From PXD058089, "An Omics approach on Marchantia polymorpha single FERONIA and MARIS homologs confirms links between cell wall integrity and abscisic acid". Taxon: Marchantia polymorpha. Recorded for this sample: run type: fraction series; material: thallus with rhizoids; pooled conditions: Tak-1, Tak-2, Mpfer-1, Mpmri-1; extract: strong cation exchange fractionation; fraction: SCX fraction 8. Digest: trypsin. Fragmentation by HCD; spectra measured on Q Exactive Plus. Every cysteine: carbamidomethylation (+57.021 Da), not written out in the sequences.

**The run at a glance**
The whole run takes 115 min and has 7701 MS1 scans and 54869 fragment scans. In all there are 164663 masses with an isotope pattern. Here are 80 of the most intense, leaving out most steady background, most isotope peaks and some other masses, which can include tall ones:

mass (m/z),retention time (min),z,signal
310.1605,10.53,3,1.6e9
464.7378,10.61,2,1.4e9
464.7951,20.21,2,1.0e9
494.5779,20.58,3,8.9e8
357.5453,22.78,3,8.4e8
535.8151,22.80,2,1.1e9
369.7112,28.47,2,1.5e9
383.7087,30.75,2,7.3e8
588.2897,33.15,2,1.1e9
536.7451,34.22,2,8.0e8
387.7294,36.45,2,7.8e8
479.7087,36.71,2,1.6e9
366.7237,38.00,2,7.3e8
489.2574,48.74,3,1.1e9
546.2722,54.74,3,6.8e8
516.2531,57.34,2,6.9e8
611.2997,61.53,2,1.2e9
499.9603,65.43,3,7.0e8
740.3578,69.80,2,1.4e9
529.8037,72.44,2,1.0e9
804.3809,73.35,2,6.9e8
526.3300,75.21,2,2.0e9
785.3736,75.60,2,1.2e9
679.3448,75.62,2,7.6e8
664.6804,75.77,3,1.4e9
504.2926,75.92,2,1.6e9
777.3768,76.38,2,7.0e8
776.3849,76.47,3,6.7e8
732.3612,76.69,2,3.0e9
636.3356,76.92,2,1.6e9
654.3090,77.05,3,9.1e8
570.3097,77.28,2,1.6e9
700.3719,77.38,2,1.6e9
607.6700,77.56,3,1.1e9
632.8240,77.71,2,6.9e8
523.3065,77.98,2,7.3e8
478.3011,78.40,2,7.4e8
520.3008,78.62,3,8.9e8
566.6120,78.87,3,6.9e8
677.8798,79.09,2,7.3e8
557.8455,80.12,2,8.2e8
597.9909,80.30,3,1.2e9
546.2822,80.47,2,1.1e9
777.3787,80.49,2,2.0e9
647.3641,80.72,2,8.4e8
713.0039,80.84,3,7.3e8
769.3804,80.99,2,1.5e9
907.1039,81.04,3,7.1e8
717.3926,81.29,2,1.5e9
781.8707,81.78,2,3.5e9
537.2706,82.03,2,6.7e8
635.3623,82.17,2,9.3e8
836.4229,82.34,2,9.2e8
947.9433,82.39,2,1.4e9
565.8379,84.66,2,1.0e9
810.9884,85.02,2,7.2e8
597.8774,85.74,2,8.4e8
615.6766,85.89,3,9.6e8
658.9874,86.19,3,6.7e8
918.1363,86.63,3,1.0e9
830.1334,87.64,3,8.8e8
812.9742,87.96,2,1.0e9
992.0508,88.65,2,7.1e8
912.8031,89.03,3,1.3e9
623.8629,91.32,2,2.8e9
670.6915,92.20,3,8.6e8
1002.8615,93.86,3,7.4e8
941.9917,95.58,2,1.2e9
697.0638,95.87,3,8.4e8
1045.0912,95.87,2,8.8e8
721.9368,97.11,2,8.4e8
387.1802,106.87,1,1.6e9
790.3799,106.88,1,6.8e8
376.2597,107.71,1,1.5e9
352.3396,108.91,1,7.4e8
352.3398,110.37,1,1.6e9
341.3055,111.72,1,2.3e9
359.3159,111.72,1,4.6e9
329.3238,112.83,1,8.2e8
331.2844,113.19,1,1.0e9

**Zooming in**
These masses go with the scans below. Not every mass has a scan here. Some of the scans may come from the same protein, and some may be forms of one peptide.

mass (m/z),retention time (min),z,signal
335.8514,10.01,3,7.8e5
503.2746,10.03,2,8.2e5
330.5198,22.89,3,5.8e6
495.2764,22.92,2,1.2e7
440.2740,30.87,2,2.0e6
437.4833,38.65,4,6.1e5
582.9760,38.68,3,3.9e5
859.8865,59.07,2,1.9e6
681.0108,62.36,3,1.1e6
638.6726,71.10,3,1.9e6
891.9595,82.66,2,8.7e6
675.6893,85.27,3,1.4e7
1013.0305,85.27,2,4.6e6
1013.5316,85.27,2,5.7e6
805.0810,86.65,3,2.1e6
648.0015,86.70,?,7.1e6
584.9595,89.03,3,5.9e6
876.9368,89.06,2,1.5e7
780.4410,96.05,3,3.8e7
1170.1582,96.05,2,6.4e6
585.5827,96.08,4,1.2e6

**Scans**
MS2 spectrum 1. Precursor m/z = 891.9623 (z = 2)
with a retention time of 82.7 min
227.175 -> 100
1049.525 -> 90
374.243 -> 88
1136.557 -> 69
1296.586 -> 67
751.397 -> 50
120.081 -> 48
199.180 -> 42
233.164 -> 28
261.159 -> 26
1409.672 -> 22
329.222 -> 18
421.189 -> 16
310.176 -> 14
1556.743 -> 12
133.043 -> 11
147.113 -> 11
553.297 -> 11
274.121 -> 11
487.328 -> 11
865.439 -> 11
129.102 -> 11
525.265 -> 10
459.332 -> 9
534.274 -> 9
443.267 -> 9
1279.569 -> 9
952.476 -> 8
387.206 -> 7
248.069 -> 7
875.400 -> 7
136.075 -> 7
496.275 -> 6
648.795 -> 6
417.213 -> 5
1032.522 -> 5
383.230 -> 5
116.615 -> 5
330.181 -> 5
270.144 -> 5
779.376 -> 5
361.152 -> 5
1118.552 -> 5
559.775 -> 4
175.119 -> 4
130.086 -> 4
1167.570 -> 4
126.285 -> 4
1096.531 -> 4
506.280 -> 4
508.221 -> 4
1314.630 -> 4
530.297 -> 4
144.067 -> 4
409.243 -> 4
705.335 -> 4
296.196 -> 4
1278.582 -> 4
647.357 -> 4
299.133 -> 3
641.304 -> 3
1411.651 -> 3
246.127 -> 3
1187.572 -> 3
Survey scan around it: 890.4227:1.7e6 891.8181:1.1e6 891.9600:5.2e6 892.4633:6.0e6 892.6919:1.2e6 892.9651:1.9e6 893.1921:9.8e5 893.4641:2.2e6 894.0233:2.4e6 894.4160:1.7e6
Peak annotations: y1 +K 147.113; y2 +Y 310.176; y3 +V 409.243; y4 +S 496.275; y5 +G 553.297; y7 +PT 751.397; y8 +N 865.439; y9 +S 952.476; y10 +P 1049.525; y10^2 525.265; y11 +S 1136.557; y12 +C 1296.586; y12^2 648.795; y13 +L 1409.672; y13^2 705.335; y14 +F 1556.743; b2 +LL 227.175; b3 +F 374.243; b4 +L 487.328; b5 +C 647.357; b9 1032.522; y1-H2O 129.102; y1-NH3 130.086; y11-H2O 1118.552; y11-H2O^2 559.775; y12-H2O 1278.582; y12-NH3 1279.569; a2 199.180; a4 459.332; int(LF-CO) 233.164; int(LC-CO) 246.127; int(CS) 248.069; int(LF) 261.159; int(LC) 274.121; int(PSN) 299.133; int(LCS) 361.152; int(FLC) 421.189; int(FLCS) 508.221; int(LFLC) 534.274; Imm-F 120.081; Imm-C(cam) 133.043; Imm-Y 136.075
What it could be:
#1 LLFLCSPSNPTGSVYK (99%)

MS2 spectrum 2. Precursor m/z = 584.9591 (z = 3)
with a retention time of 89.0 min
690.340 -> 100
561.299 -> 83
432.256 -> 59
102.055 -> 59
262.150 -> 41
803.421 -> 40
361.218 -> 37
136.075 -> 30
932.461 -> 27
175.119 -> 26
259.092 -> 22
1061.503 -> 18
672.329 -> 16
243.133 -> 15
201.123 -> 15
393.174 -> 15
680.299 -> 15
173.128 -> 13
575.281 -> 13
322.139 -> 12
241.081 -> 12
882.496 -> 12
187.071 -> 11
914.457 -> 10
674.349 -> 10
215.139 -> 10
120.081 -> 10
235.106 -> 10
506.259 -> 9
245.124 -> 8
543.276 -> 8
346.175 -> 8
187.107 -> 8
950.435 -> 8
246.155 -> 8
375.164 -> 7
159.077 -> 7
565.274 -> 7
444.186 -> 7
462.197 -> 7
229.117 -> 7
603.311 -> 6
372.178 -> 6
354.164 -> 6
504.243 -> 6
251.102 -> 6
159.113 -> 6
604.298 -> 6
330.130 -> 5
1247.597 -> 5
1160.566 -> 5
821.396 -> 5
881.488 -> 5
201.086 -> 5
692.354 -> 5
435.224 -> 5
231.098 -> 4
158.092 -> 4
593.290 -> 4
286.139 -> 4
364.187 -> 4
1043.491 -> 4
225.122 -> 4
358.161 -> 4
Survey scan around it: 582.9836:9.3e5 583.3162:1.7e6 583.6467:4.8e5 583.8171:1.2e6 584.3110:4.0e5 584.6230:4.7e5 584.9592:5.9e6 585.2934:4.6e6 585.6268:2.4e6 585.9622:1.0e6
Peak annotations: y1 +R 175.119; y2 +S 262.150; y3 +V 361.218; y4 +A 432.256; y5 +E 561.299; y6 +E 690.340; y7 +L 803.421; y8 +E 932.461; y9 +E 1061.503; y10 +V 1160.566; y11 +S 1247.597; b2 +IS 201.123; b3 +Y 364.187; b4 +A 435.224; b5 +A 506.259; b6 +S 593.290; b7 +V 692.354; b8 +E 821.396; b9 +E 950.435; y1-NH3 158.092; y2-NH3 245.124; y6-H2O 672.329; y8-H2O 914.457; y9-H2O 1043.491; b3-H2O 346.175; b6-H2O 575.281; b7-H2O 674.349; a2 173.128; int(AS) 159.077; int(SV-CO) 159.113; int(SV) 187.107; int(EA) 201.086; int(EL-CO) 215.139; int(EL-H2O) 225.122; int(VE) 229.117; int(EE-CO) 231.098; int(YA) 235.106; int(EE-H2O) 241.081; int(EL) 243.133; int(SY) 251.102; int(EE) 259.092; int(SYA) 322.139; int(EEA) 330.130; int(EEL-H2O) 354.164; int(VEE) 358.161; int(EEL) 372.178; int(SYAA) 393.174; Imm-E 102.055; Imm-Y 136.075
What it could be:
#1 ISYAASVEELEEAVSR (99%)

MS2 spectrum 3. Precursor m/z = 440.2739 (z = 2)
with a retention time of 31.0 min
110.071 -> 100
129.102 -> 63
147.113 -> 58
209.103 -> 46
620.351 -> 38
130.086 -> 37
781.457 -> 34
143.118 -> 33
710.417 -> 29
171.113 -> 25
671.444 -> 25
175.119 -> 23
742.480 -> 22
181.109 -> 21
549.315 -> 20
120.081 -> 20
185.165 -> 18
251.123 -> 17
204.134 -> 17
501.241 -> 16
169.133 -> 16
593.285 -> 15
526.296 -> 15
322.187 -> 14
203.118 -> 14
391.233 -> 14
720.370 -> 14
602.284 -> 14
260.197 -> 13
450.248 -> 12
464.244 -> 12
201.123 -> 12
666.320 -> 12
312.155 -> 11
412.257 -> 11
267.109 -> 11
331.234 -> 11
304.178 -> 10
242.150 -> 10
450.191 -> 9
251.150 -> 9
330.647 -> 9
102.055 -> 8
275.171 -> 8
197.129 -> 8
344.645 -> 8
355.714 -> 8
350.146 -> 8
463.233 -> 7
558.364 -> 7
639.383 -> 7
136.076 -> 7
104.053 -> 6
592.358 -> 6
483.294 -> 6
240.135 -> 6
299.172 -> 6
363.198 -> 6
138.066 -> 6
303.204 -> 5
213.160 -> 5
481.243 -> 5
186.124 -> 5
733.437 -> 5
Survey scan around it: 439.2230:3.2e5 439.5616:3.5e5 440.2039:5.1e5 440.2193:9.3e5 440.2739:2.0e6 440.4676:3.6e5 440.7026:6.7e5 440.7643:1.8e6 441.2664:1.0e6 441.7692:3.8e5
Peak annotations: y1 +K 147.113; y2 +I 260.197; y3 +A 331.234; y6 +GAV 558.364; y7 +L 671.444; y8 +A 742.480; b2 +HA 209.103; b3 +L 322.187; b5 +GA 450.248; b6 +V 549.315; b7 +A 620.351; b8 +I 733.437; y1-H2O 129.102; y1-NH3 130.086; b3-H2O 304.178; a2 181.109; a7 592.358; int(GAVA) 299.172; Imm-H 110.071
What it could be:
#1 HALGAVAIK (99%)
Likely also present: VAALHLEK (2+, m/z 440.77): b2 171.113; b3 242.150; y4 526.296; y5 639.383; y6 710.417; y7 781.457

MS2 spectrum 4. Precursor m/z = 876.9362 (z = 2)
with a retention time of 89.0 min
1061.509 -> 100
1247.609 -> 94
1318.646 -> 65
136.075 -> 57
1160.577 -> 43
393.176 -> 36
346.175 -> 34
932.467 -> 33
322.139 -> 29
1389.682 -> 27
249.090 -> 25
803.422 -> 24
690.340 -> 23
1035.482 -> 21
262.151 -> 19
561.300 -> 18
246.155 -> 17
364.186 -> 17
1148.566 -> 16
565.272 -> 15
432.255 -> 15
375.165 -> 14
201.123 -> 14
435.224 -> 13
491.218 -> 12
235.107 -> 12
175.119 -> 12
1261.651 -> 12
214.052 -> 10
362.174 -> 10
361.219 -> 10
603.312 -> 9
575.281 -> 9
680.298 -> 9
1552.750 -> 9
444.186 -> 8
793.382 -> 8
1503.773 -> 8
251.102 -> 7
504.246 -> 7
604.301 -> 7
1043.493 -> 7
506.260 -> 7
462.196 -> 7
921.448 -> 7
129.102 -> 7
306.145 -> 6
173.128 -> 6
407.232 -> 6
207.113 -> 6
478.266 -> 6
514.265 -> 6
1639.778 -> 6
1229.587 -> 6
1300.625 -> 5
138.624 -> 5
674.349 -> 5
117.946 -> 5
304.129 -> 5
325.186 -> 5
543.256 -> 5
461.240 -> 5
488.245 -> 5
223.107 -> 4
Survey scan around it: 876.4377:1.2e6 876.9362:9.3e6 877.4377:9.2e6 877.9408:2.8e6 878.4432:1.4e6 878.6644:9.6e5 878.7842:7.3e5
Same neutral mass as scan 2, in a different charge state and at about the same time. Shared peaks include scan 2's y4, y5, y6, y7, y8, y9, y10 and y11.
Peak annotations: y1 +R 175.119; y2 +S 262.151; y3 +V 361.219; y4 +A 432.255; y5 +E 561.300; y6 +E 690.340; y7 +L 803.422; y8 +E 932.467; y9 +E 1061.509; y10 +V 1160.577; y11 +S 1247.609; y12 +A 1318.646; y13 +A 1389.682; y14 +Y 1552.750; y15 +S 1639.778; b2 +IS 201.123; b3 +Y 364.186; b4 +A 435.224; b5 +A 506.260; y9-H2O 1043.493; y11-H2O 1229.587; y12-H2O 1300.625; b3-H2O 346.175; b5-H2O 488.245; b6-H2O 575.281; b7-H2O 674.349; a2 173.128; a5 478.266; int(YA-CO) 207.113; int(SY-CO) 223.107; int(YA) 235.107; int(SY) 251.102; int(SYA-H2O) 304.129; int(YAA) 306.145; int(SYA) 322.139; int(SYAA) 393.176; Imm-Y 136.075
What it could be:
#1 ISYAASVEELEEAVSR (99%)

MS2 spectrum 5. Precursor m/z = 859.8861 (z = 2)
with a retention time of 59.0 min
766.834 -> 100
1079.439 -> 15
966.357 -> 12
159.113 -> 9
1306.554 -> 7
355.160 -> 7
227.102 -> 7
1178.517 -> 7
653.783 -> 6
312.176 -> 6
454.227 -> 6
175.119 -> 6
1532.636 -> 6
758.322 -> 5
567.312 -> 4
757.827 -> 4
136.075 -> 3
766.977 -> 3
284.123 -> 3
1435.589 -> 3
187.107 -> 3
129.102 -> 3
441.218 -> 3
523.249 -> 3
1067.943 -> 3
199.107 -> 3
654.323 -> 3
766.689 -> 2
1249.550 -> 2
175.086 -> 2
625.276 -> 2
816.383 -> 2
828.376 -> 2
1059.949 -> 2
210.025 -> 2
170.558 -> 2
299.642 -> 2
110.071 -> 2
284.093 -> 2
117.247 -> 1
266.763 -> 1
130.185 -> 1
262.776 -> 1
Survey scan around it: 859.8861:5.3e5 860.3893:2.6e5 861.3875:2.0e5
Peak annotations: -
What it could be: unidentified

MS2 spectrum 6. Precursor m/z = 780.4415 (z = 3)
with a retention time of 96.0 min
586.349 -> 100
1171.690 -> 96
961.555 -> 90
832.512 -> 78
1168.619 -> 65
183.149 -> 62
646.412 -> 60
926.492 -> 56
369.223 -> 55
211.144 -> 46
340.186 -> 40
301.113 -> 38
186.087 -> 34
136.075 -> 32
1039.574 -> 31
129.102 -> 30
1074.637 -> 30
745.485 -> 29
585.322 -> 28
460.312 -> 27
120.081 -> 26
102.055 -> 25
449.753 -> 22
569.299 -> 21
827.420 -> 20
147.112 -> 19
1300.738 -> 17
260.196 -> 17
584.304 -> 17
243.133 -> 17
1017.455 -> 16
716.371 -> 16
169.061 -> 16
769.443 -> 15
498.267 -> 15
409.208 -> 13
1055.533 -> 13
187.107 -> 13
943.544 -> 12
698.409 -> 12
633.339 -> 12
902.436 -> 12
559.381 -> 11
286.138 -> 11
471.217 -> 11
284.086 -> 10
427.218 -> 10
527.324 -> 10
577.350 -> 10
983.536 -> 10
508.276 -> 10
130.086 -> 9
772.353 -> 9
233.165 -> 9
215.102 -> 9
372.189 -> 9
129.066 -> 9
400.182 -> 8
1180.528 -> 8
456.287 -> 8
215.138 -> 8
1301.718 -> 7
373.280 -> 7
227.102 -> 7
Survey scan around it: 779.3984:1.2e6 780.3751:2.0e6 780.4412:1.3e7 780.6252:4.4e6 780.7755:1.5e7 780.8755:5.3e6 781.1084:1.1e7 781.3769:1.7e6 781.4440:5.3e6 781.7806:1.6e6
Peak annotations: y1 +K 147.112; y2 +I 260.196; y3 +I 373.280; y4 +S 460.312; y5 +V 559.381; y6 +S 646.412; y7 +V 745.485; y8 +S 832.512; y9 +E 961.555; y10 +L 1074.637; y11 +P 1171.690; y11^2 586.349; y12 +E 1300.738; b2 +GQ 186.087; b3 +D 301.113; b4 +V 400.182; b5 +A 471.217; b6 +L 584.304; b8 +KD 827.420; b9 +V 926.492; b10 +I 1039.574; b11 +E 1168.619; b12^2 +P 633.339; y1-H2O 129.102; y1-NH3 130.086; y9-H2O 943.544; y13-H2O^2 698.409; b2-NH3 169.061; b3-NH3 284.086; a4 372.189; int(PL-CO) 183.149; int(SV) 187.107; int(PL) 211.144; int(DV) 215.102; int(IE-CO) 215.138; int(EP) 227.102; int(IE) 243.133; int(DVA) 286.138; int(IEP) 340.186; int(PLES) 427.218; Imm-E 102.055
What it could be:
#1 GQDVALKDVIEPLESVSVSIIK (99%)
Likely also present: LFGSVASTPVEM(ox)ALDYQLYDGEFAEPPR (4+, m/z 780.37): y3 369.223; y4 498.267; y5 569.299; y6 716.371; y8 902.436; y9 1017.455; y10 1180.528

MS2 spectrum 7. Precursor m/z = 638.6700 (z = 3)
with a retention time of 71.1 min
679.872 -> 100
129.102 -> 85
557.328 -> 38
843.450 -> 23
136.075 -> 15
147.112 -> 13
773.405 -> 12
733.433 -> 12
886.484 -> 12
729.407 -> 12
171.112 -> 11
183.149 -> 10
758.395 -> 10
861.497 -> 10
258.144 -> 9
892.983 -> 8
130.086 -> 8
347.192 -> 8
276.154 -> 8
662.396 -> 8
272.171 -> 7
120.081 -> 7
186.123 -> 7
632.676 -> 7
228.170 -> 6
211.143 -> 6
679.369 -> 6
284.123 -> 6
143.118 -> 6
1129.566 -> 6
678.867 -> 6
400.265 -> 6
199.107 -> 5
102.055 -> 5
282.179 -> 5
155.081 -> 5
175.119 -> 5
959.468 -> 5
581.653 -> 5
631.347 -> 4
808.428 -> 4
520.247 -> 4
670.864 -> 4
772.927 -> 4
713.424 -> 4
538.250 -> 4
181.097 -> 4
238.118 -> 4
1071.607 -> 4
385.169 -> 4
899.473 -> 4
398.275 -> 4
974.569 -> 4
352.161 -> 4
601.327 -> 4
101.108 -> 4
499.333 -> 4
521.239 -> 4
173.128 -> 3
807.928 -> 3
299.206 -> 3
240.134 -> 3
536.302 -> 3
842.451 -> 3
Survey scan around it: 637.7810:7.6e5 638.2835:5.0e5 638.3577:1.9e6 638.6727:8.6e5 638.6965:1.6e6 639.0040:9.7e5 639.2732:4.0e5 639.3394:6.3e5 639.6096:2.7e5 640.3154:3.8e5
Peak annotations: y1 +R 175.119; y2 +P 272.171; y3 +K 400.265; y4 +V 499.333; y5 +Y 662.396; y6 +A 733.433; y7 +Q 861.497; y8 +L 974.569; y11^2 +GET 631.347; y12^2 +P 679.872; y13^2 +V 729.407; y14^2 +S 772.927; y16^3 +PT 581.653; y12-H2O^2 670.864; b5-H2O 352.161; int(PGE) 284.123; int(PGET) 385.169; Imm-K 101.108; Imm-E 102.055; Imm-Y 136.075
What it could be:
#1 GGGPTSVPGETLQAYVKPR (90%)

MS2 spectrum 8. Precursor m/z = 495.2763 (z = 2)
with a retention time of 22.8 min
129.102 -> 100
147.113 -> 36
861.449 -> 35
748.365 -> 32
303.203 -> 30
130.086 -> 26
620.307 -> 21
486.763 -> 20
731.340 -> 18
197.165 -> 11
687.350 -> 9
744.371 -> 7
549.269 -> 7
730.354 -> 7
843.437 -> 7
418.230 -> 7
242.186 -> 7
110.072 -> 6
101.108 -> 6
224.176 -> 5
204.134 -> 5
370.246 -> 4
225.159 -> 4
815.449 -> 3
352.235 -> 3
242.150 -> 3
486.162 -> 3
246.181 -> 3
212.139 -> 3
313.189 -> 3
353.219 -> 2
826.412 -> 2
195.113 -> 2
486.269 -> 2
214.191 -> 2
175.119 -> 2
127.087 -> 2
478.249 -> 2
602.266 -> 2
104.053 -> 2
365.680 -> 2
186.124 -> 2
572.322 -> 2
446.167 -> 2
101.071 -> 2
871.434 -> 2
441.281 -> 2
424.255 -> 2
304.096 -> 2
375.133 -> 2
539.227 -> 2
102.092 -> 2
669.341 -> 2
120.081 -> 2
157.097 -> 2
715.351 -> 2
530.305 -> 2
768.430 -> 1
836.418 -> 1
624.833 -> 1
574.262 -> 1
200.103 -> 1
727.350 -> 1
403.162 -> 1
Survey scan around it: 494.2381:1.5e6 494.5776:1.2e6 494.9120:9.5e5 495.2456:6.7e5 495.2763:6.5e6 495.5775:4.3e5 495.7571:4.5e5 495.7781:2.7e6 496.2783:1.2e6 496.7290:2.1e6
Peak annotations: y1 +K 147.113; y2 +V 246.181; y3 +G 303.203; y4 +D 418.230; y5 +M 549.269; y6 +A 620.307; y7 +Q 748.365; y8 +L 861.449; b2 +KL 242.186; b3 +Q 370.246; b4 +A 441.281; b5 +M 572.322; b6 +D 687.350; b7 +G 744.371; b8 +V 843.437; y1-H2O 129.102; y1-NH3 130.086; y7-H2O 730.354; y7-NH3 731.340; y7-H2O^2 365.680; b2-H2O 224.176; b2-NH3 225.159; b3-H2O 352.235; b3-NH3 353.219; b4-NH3 424.255; b4-H2O^2 212.139; b6-H2O 669.341; b7-NH3 727.350; b8-NH3 826.412; a1 101.108; a2 214.191; a8 815.449; prec-H2O^2 486.269; prec-NH3^2 486.763; int(GV) 157.097; int(QA) 200.103; int(LQ) 242.150; int(MDG) 304.096; int(LQA) 313.189; int(AMDG) 375.133; int(MDGV) 403.162; int(QAMD) 446.167; Imm-Q 101.071; Imm-M 104.053
What it could be:
#1 KLQAMDGVK (99%)

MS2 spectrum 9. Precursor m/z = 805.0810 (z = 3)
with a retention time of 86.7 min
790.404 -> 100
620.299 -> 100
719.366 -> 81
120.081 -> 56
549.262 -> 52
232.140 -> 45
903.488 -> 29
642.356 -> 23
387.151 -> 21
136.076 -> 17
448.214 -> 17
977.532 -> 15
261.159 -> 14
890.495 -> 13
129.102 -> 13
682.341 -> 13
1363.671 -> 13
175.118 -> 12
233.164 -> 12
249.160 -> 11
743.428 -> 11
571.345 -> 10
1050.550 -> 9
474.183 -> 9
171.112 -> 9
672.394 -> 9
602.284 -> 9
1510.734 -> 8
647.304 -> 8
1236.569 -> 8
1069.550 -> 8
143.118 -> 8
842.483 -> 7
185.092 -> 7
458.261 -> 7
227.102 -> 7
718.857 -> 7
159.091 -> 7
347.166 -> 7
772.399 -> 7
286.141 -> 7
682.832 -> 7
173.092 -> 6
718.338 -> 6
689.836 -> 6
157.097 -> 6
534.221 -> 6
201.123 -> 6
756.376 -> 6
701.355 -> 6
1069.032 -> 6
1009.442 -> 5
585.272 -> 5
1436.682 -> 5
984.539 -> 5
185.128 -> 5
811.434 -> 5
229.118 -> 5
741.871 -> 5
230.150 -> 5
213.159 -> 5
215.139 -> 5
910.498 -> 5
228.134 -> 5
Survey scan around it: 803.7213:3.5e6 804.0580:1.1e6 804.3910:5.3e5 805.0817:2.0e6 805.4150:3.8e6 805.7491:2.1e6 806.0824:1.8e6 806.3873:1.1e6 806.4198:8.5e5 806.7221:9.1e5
Peak annotations: y1 +R 175.118; y2 +G 232.140; y3 +D 347.166; y4 +T 448.214; y5 +T 549.262; y6 +A 620.299; y7 +V 719.366; y8 +A 790.404; y9 +L 903.488; y10 +F 1050.550; y14^2 718.857; b2 +TK 230.150; b4 +EV 458.261; b5 +L 571.345; b6 +T 672.394; b7 +A 743.428; b8 +F 890.495; b9 +S 977.532; b13 1363.671; b13^2 682.341; b14 +F 1510.734; y6-H2O 602.284; y7-H2O 701.355; y8-H2O 772.399; int(AV-CO) 143.118; int(SP-CO) 157.097; int(AV) 171.112; int(TA) 173.092; int(SP) 185.092; int(LA) 185.128; int(EV-CO) 201.123; int(VL) 213.159; int(LT) 215.139; int(EV) 229.118; int(FL-CO) 233.164; int(FL) 261.159; int(PSSD) 387.151; int(PSSDF) 534.221; int(PSSDFL) 647.304; Imm-F 120.081
What it could be:
#1 TKEVLTAFSPSSDFLAVATTDGR (98%)

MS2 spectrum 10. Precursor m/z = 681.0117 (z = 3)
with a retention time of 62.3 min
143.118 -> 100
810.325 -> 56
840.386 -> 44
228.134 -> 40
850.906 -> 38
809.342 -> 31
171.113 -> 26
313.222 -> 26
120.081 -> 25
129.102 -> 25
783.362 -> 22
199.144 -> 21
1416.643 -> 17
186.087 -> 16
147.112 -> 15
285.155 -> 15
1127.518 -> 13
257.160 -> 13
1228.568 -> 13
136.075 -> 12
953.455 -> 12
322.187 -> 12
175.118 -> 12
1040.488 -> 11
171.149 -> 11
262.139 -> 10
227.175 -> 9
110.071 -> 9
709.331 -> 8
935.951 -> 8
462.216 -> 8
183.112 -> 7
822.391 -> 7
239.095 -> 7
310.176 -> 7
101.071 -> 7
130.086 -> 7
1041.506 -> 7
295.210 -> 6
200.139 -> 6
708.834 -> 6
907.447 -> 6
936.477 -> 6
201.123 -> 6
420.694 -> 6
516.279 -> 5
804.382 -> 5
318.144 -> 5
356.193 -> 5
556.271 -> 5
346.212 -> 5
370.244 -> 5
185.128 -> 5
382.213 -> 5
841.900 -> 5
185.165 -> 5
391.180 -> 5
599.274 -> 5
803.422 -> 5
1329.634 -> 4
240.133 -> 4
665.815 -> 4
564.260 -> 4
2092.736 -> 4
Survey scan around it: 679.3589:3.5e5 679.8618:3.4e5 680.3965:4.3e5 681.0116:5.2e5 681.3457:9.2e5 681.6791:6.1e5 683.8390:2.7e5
Peak annotations: y1 +K 147.112; y2 +D 262.139; y3 +E 391.180; y4 +A 462.216; y5 +H 599.274; y7 +PS 783.362; y8 +G 840.386; y8^2 420.694; y9 +I 953.455; y10 +S 1040.488; y11 +S 1127.518; y11^2 564.260; y12 +T 1228.568; y13 +T 1329.634; y14 +S 1416.643; y14^2 708.834; y17^2 +GAV 822.391; y18^2 +G 850.906; y19^2 +I 907.447; y20^2 +G 935.951; b2 +GL 171.113; b3 +G 228.134; y1-H2O 129.102; y1-NH3 130.086; y18-H2O^2 841.900; a2 143.118; a3 200.139; int(SI-H2O) 183.112; int(GGA) 186.087; int(SI) 201.123; int(GIGG) 285.155; Imm-H 110.071; y14^2 iso1 709.331
What it could be:
#1 GLGIGGAVSTTSSIGPSHAEDK (99%)

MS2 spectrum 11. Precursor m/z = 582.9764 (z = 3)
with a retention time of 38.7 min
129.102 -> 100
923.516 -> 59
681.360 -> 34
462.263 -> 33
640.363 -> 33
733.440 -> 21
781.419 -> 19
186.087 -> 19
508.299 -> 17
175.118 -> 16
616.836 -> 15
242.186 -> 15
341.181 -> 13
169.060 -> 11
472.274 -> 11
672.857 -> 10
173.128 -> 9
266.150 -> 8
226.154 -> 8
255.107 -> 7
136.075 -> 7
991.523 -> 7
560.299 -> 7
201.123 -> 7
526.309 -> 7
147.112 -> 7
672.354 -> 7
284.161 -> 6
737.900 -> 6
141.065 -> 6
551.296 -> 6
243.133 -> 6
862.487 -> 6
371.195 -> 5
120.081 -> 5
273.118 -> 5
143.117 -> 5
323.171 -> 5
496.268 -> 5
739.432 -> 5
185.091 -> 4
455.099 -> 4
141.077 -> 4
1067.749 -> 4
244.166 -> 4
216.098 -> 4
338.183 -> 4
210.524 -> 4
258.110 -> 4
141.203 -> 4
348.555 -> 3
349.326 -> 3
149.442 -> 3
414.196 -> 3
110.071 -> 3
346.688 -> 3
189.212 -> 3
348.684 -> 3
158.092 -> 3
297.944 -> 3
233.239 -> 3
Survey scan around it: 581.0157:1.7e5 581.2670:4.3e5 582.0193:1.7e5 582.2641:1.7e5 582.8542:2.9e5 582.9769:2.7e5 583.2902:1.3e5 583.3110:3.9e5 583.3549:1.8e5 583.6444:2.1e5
Peak annotations: y1 +R 175.118; y4 +PVH 508.299; y6 +PK 733.440; y7 +E 862.487; y8 +E 991.523; y8^2 496.268; y9^2 +Q 560.299; y10^2 +L 616.836; y11^2 +E 681.360; y12^2 +I 737.900; y13^2 +S 781.419; b2 +AN 186.087; b3 +S 273.118; y9-H2O^2 551.296; y11-H2O^2 672.354; b2-NH3 169.060; b3-H2O 255.107; a2 158.092; int(ELQ) 371.195; Imm-H 110.071; y11-H2O^2 iso1 672.857
What it could be:
#1 ANSIELQEEPKPVHR (99%)

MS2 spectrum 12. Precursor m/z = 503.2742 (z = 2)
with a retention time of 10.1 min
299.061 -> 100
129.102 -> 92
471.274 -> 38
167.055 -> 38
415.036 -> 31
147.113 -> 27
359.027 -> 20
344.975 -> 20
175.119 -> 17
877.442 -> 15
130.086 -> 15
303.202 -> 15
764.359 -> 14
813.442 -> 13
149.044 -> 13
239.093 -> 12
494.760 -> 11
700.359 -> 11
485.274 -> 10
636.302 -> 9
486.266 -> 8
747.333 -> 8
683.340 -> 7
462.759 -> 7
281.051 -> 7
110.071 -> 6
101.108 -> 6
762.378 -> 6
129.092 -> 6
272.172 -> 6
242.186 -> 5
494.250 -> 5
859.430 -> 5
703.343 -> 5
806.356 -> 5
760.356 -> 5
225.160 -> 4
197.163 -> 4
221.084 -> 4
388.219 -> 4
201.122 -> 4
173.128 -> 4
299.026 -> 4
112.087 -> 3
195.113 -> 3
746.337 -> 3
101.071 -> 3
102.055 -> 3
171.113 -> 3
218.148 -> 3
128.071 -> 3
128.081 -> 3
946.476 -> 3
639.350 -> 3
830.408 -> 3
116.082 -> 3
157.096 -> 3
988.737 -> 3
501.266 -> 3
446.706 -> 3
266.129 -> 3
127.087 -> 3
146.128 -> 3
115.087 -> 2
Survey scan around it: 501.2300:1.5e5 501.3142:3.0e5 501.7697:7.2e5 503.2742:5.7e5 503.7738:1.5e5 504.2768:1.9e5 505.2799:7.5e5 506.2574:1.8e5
Compared with scan 8, this peptide measures about 16.00 Da heavier. The peaks in common include that scan's b2, y1 and y3. Shifted by that mass: that scan's b6 to 703.343, b8 to 859.430, y6 to 636.302, y7 to 764.359, y8 to 877.442.
Peak annotations: y1 +K 147.113; y3 +GV 303.202; y6 +AM(ox)D 636.302; y7 +Q 764.359; y8 +L 877.442; b2 +KL 242.186; b6 703.343; b8 +GV 859.430; y1-H2O 129.102; y1-NH3 130.086; y5-CH4SO 501.266; y7-CH4SO 700.359; y7-NH3 747.333; y8-CH4SO 813.442; b2-NH3 225.160; a1 101.108; prec-CH4SO^2 471.274; prec-NH3^2 494.760; Imm-Q 101.071
What it could be:
#1 KLQAM(ox)DGVK (99%)

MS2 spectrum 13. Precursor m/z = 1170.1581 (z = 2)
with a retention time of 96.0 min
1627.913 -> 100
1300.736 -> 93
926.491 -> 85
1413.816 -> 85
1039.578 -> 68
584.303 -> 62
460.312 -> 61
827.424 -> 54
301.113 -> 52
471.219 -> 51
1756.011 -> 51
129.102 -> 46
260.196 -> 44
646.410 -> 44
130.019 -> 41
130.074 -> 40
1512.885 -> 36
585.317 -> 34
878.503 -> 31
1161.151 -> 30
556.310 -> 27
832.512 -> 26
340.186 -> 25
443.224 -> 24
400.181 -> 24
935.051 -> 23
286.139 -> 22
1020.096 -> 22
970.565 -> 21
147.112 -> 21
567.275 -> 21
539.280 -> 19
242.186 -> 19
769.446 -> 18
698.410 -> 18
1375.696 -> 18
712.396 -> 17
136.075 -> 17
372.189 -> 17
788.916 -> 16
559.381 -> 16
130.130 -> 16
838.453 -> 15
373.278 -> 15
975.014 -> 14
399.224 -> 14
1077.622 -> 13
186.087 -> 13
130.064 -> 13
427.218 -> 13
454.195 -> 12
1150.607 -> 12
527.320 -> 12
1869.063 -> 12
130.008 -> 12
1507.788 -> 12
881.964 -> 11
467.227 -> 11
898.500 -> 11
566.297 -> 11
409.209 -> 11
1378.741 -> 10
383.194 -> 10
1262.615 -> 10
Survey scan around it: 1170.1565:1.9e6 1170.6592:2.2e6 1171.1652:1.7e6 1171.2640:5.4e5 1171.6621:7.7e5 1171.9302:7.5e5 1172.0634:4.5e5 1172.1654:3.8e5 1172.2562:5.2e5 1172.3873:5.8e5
The same neutral mass as scan 6, in a different charge state and at about the same time. The peaks in common include scan 6's y1, y2, y3, y4, y5, y6, y8 and y12.
Peak annotations: y1 +K 147.112; y2 +I 260.196; y3 +I 373.278; y4 +S 460.312; y5 +V 559.381; y6 +S 646.410; y8 +SV 832.512; y12 1300.736; y13 +I 1413.816; y14 +V 1512.885; y15 +D 1627.913; y16 +K 1756.011; y16^2 878.503; y17^2 +L 935.051; y18^2 +A 970.565; y19^2 +V 1020.096; y20^2 +D 1077.622; b2 +GQ 186.087; b3 +D 301.113; b4 +V 400.181; b5 +A 471.219; b6 +L 584.303; b7 +K 712.396; b8 +D 827.424; b9 +V 926.491; b10 +I 1039.578; b14 1507.788; y1-H2O 129.102; y2-H2O 242.186; y13-H2O^2 698.410; b5-NH3 454.195; b6-H2O 566.297; b6-NH3 567.275; b11-H2O 1150.607; b15-H2O^2 788.916; b16-H2O^2 838.453; b17-H2O^2 881.964; b19-H2O^2 975.014; a4 372.189; a5 443.224; a6 556.310; a9 898.500; prec-H2O^2 1161.151; int(DVA) 286.139; int(IEP) 340.186; int(DVAL) 399.224; int(PLES) 427.218
What it could be:
#1 GQDVALKDVIEPLESVSVSIIK (99%)

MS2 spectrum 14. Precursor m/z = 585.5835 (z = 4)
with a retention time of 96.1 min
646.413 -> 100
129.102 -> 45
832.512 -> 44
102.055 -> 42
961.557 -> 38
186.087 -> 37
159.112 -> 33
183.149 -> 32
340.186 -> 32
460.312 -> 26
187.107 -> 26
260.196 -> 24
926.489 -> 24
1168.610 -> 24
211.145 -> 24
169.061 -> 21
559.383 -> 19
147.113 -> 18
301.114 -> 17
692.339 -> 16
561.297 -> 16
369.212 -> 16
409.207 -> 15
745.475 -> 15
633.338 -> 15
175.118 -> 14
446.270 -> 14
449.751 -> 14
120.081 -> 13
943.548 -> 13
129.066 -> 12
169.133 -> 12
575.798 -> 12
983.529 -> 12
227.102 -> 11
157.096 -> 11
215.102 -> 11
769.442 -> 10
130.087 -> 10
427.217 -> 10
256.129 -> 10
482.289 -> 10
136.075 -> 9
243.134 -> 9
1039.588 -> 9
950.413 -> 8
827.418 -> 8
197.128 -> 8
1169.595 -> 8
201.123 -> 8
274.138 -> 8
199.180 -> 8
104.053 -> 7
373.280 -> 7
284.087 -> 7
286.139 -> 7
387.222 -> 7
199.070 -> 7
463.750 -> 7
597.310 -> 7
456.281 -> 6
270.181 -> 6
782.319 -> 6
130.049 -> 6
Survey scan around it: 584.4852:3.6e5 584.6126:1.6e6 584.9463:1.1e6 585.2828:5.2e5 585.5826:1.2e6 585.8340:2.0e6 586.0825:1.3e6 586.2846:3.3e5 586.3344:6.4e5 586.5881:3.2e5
Same neutral mass as scan 6, at another charge and at about the same time. Shared peaks include that scan's y2, y3, y4, y5, y6, y7, y8 and y9.
Peak annotations: y1 +K 147.113; y2 +I 260.196; y3 +I 373.280; y4 +S 460.312; y5 +V 559.383; y6 +S 646.413; y7 +V 745.475; y8 +S 832.512; y9 +E 961.557; b2 +GQ 186.087; b3 +D 301.114; b8 827.418; b9 +V 926.489; b9^2 463.750; b10 +I 1039.588; b11 +E 1168.610; b12^2 +P 633.338; y1-H2O 129.102; y1-NH3 130.087; y9-H2O 943.548; b2-NH3 169.061; b3-NH3 284.087; int(SV-CO) 159.112; int(PL-CO) 183.149; int(SV) 187.107; int(SI) 201.123; int(PL) 211.145; int(DV) 215.102; int(EP) 227.102; int(IE) 243.134; int(SVS-H2O) 256.129; int(SVS) 274.138; int(DVA) 286.139; int(IEP) 340.186; int(SVSI) 387.222; int(PLES) 427.217; int(LKDV) 456.281; Imm-E 102.055
What it could be:
#1 GQDVALKDVIEPLESVSVSIIK (99%)

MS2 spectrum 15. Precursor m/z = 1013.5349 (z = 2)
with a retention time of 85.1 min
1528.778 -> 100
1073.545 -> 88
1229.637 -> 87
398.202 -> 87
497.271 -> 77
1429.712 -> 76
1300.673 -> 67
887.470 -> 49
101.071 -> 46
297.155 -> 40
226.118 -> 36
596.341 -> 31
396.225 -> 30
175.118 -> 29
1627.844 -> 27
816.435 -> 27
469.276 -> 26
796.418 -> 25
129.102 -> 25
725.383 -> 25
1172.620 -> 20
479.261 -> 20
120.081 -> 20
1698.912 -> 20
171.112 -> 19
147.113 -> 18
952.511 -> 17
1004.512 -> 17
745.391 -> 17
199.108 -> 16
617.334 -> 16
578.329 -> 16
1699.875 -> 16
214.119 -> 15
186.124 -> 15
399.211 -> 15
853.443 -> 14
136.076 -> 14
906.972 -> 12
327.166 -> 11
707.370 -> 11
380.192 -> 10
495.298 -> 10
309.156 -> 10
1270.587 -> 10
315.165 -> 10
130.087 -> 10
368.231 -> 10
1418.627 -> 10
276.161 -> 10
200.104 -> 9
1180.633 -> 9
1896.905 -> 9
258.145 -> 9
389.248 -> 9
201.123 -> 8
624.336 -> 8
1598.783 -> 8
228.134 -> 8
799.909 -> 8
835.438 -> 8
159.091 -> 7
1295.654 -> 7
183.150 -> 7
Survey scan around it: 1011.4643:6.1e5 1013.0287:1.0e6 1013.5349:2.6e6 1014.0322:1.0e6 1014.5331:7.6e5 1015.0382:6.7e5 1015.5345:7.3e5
Peak annotations: y1 +R 175.118; y2 +T 276.161; y3 +L 389.248; y5 +NN 617.334; y6 +Q 745.391; y7 +A 816.435; y8 +A 887.470; y9 +W 1073.545; y10 +V 1172.620; y11 +G 1229.637; y12 +A 1300.673; y13 +E 1429.712; y14 +V 1528.778; y15 +V 1627.844; y16 +A 1698.912; b2 +TP 199.108; b3 +Q 327.166; b4 +A 398.202; b5 +V 497.271; b6 +V 596.341; b7 +E 725.383; b8 +A 796.418; b9 +G 853.443; b10 +V 952.511; b3-H2O 309.156; b4-H2O 380.192; b5-H2O 479.261; b6-H2O 578.329; b7-H2O 707.370; b9-H2O 835.438; a2 171.112; a5 469.276; prec-NH3^2 1004.512; int(QA) 200.104; int(PQ) 226.118; int(NL) 228.134; int(PQA) 297.155; int(PQAV) 396.225; int(PQAVVE) 624.336; Imm-Q 101.071; Imm-W 159.091
What it could be:
#1 TPQAVVEAGVWAAQNNLTR picked at isotope +1 (99%)

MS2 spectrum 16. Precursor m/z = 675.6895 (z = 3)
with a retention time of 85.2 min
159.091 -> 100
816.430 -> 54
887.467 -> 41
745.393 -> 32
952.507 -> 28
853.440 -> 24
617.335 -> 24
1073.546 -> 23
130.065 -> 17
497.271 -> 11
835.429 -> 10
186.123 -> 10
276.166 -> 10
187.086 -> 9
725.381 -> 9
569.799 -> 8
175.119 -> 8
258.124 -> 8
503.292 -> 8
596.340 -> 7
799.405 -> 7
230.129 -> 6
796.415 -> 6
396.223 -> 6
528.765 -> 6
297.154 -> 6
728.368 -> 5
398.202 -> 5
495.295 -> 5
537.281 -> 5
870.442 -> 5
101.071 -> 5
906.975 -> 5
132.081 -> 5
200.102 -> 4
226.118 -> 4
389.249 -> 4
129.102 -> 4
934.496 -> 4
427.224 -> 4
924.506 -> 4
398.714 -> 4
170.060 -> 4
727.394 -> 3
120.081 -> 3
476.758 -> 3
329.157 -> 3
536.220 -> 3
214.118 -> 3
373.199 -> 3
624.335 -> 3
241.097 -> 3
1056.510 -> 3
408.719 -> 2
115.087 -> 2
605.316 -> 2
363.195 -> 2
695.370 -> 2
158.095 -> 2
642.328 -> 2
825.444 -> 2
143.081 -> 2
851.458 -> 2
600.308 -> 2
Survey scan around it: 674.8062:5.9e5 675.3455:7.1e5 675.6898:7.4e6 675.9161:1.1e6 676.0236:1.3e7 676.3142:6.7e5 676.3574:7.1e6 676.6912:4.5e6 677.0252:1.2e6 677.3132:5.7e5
Peak annotations: y1 +R 175.119; y2 +T 276.166; y3 +L 389.249; y4 +N 503.292; y5 +N 617.335; y6 +Q 745.393; y6^2 373.199; y7 +A 816.430; y7^2 408.719; y8 +A 887.467; y9 +W 1073.546; y9^2 537.281; b4 398.202; b5 +V 497.271; b6 +V 596.340; b7 +E 725.381; b8 +A 796.415; b9 +G 853.440; b10 +V 952.507; y3-H2O^2 186.123; y5-NH3 600.308; y6-NH3 728.368; y7-NH3 799.405; y8-NH3 870.442; y9-NH3 1056.510; y9-NH3^2 528.765; y12-NH3^2 642.328; b9-H2O 835.429; b10-H2O 934.496; a9 825.444; int(AA-CO) 115.087; int(AA) 143.081; int(QA) 200.102; int(PQ) 226.118; int(WA-CO) 230.129; int(WA) 258.124; int(PQA) 297.154; int(WAA) 329.157; int(PQAV) 396.223; int(PQAVV) 495.295; int(PQAVVE) 624.335; Imm-Q 101.071; Imm-W 159.091
What it could be:
#1 TPQAVVEAGVWAAQNNLTR (98%)

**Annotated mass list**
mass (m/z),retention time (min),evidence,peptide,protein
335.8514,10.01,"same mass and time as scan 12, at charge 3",KLQAM(ox)DGVK,Aminotransferase class I/classII large domain-containing protein (A0AAF6BKP3)
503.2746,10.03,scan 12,KLQAM(ox)DGVK,Aminotransferase class I/classII large domain-containing protein (A0AAF6BKP3)
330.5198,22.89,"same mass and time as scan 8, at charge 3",KLQAMDGVK,Aminotransferase class I/classII large domain-containing protein (A0AAF6BKP3)
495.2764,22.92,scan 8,KLQAMDGVK,Aminotransferase class I/classII large domain-containing protein (A0AAF6BKP3)
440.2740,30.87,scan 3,HALGAVAIK,PsbP C-terminal domain-containing protein (A0A176VFK9)
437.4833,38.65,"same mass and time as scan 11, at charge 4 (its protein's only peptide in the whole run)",ANSIELQEEPKPVHR,PHD-type domain-containing protein (A0AAF6AQ90) (rests on one peptide)
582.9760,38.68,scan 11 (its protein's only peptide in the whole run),ANSIELQEEPKPVHR,PHD-type domain-containing protein (A0AAF6AQ90) (rests on one peptide)
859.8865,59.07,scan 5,unknown,-
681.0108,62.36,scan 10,GLGIGGAVSTTSSIGPSHAEDK,Fe2OG dioxygenase domain-containing protein (A0AAF6BPY7)
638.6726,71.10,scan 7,GGGPTSVPGETLQAYVKPR,Fe2OG dioxygenase domain-containing protein (A0AAF6BPY7)
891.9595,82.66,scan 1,LLFLCSPSNPTGSVYK,Aminotransferase class I/classII large domain-containing protein (A0AAF6BKP3)
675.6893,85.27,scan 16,TPQAVVEAGVWAAQNNLTR,Aminotransferase class I/classII large domain-containing protein (A0AAF6BKP3)
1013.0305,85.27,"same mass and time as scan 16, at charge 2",TPQAVVEAGVWAAQNNLTR,Aminotransferase class I/classII large domain-containing protein (A0AAF6BKP3)
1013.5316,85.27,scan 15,TPQAVVEAGVWAAQNNLTR picked at isotope +1,Aminotransferase class I/classII large domain-containing protein (A0AAF6BKP3)
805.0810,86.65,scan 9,TKEVLTAFSPSSDFLAVATTDGR,Small-subunit processome Utp12 domain-containing protein (A0A176WUH9)
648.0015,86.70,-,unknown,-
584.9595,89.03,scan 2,ISYAASVEELEEAVSR,Aminotransferase class I/classII large domain-containing protein (A0AAF6BKP3)
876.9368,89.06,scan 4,ISYAASVEELEEAVSR,Aminotransferase class I/classII large domain-containing protein (A0AAF6BKP3)
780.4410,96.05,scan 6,GQDVALKDVIEPLESVSVSIIK,PsbP C-terminal domain-containing protein (A0A176VFK9)
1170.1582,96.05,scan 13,GQDVALKDVIEPLESVSVSIIK,PsbP C-terminal domain-containing protein (A0A176VFK9)
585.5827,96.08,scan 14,GQDVALKDVIEPLESVSVSIIK,PsbP C-terminal domain-containing protein (A0A176VFK9)

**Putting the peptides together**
- Scans 1, 2, 4, 8, 12, 15 and 16: 4 peptides of Aminotransferase class I/classII large domain-containing protein (Mp_5g21220, A0AAF6BKP3). These scans cover residues 267-285, 389-404, 532-540 and 600-615 of its 633 residues.
- Scans 3, 6, 13 and 14: 2 peptides of PsbP C-terminal domain-containing protein (AXG93_698s1060, A0A176VFK9). These scans cover residues 116-137 and 198-206 of its 239 residues.
- Scans 7 and 10: 2 peptides of Fe2OG dioxygenase domain-containing protein (Mp_6g08620, A0AAF6BPY7). These scans cover residues 72-90 and 441-462 of its 737 residues.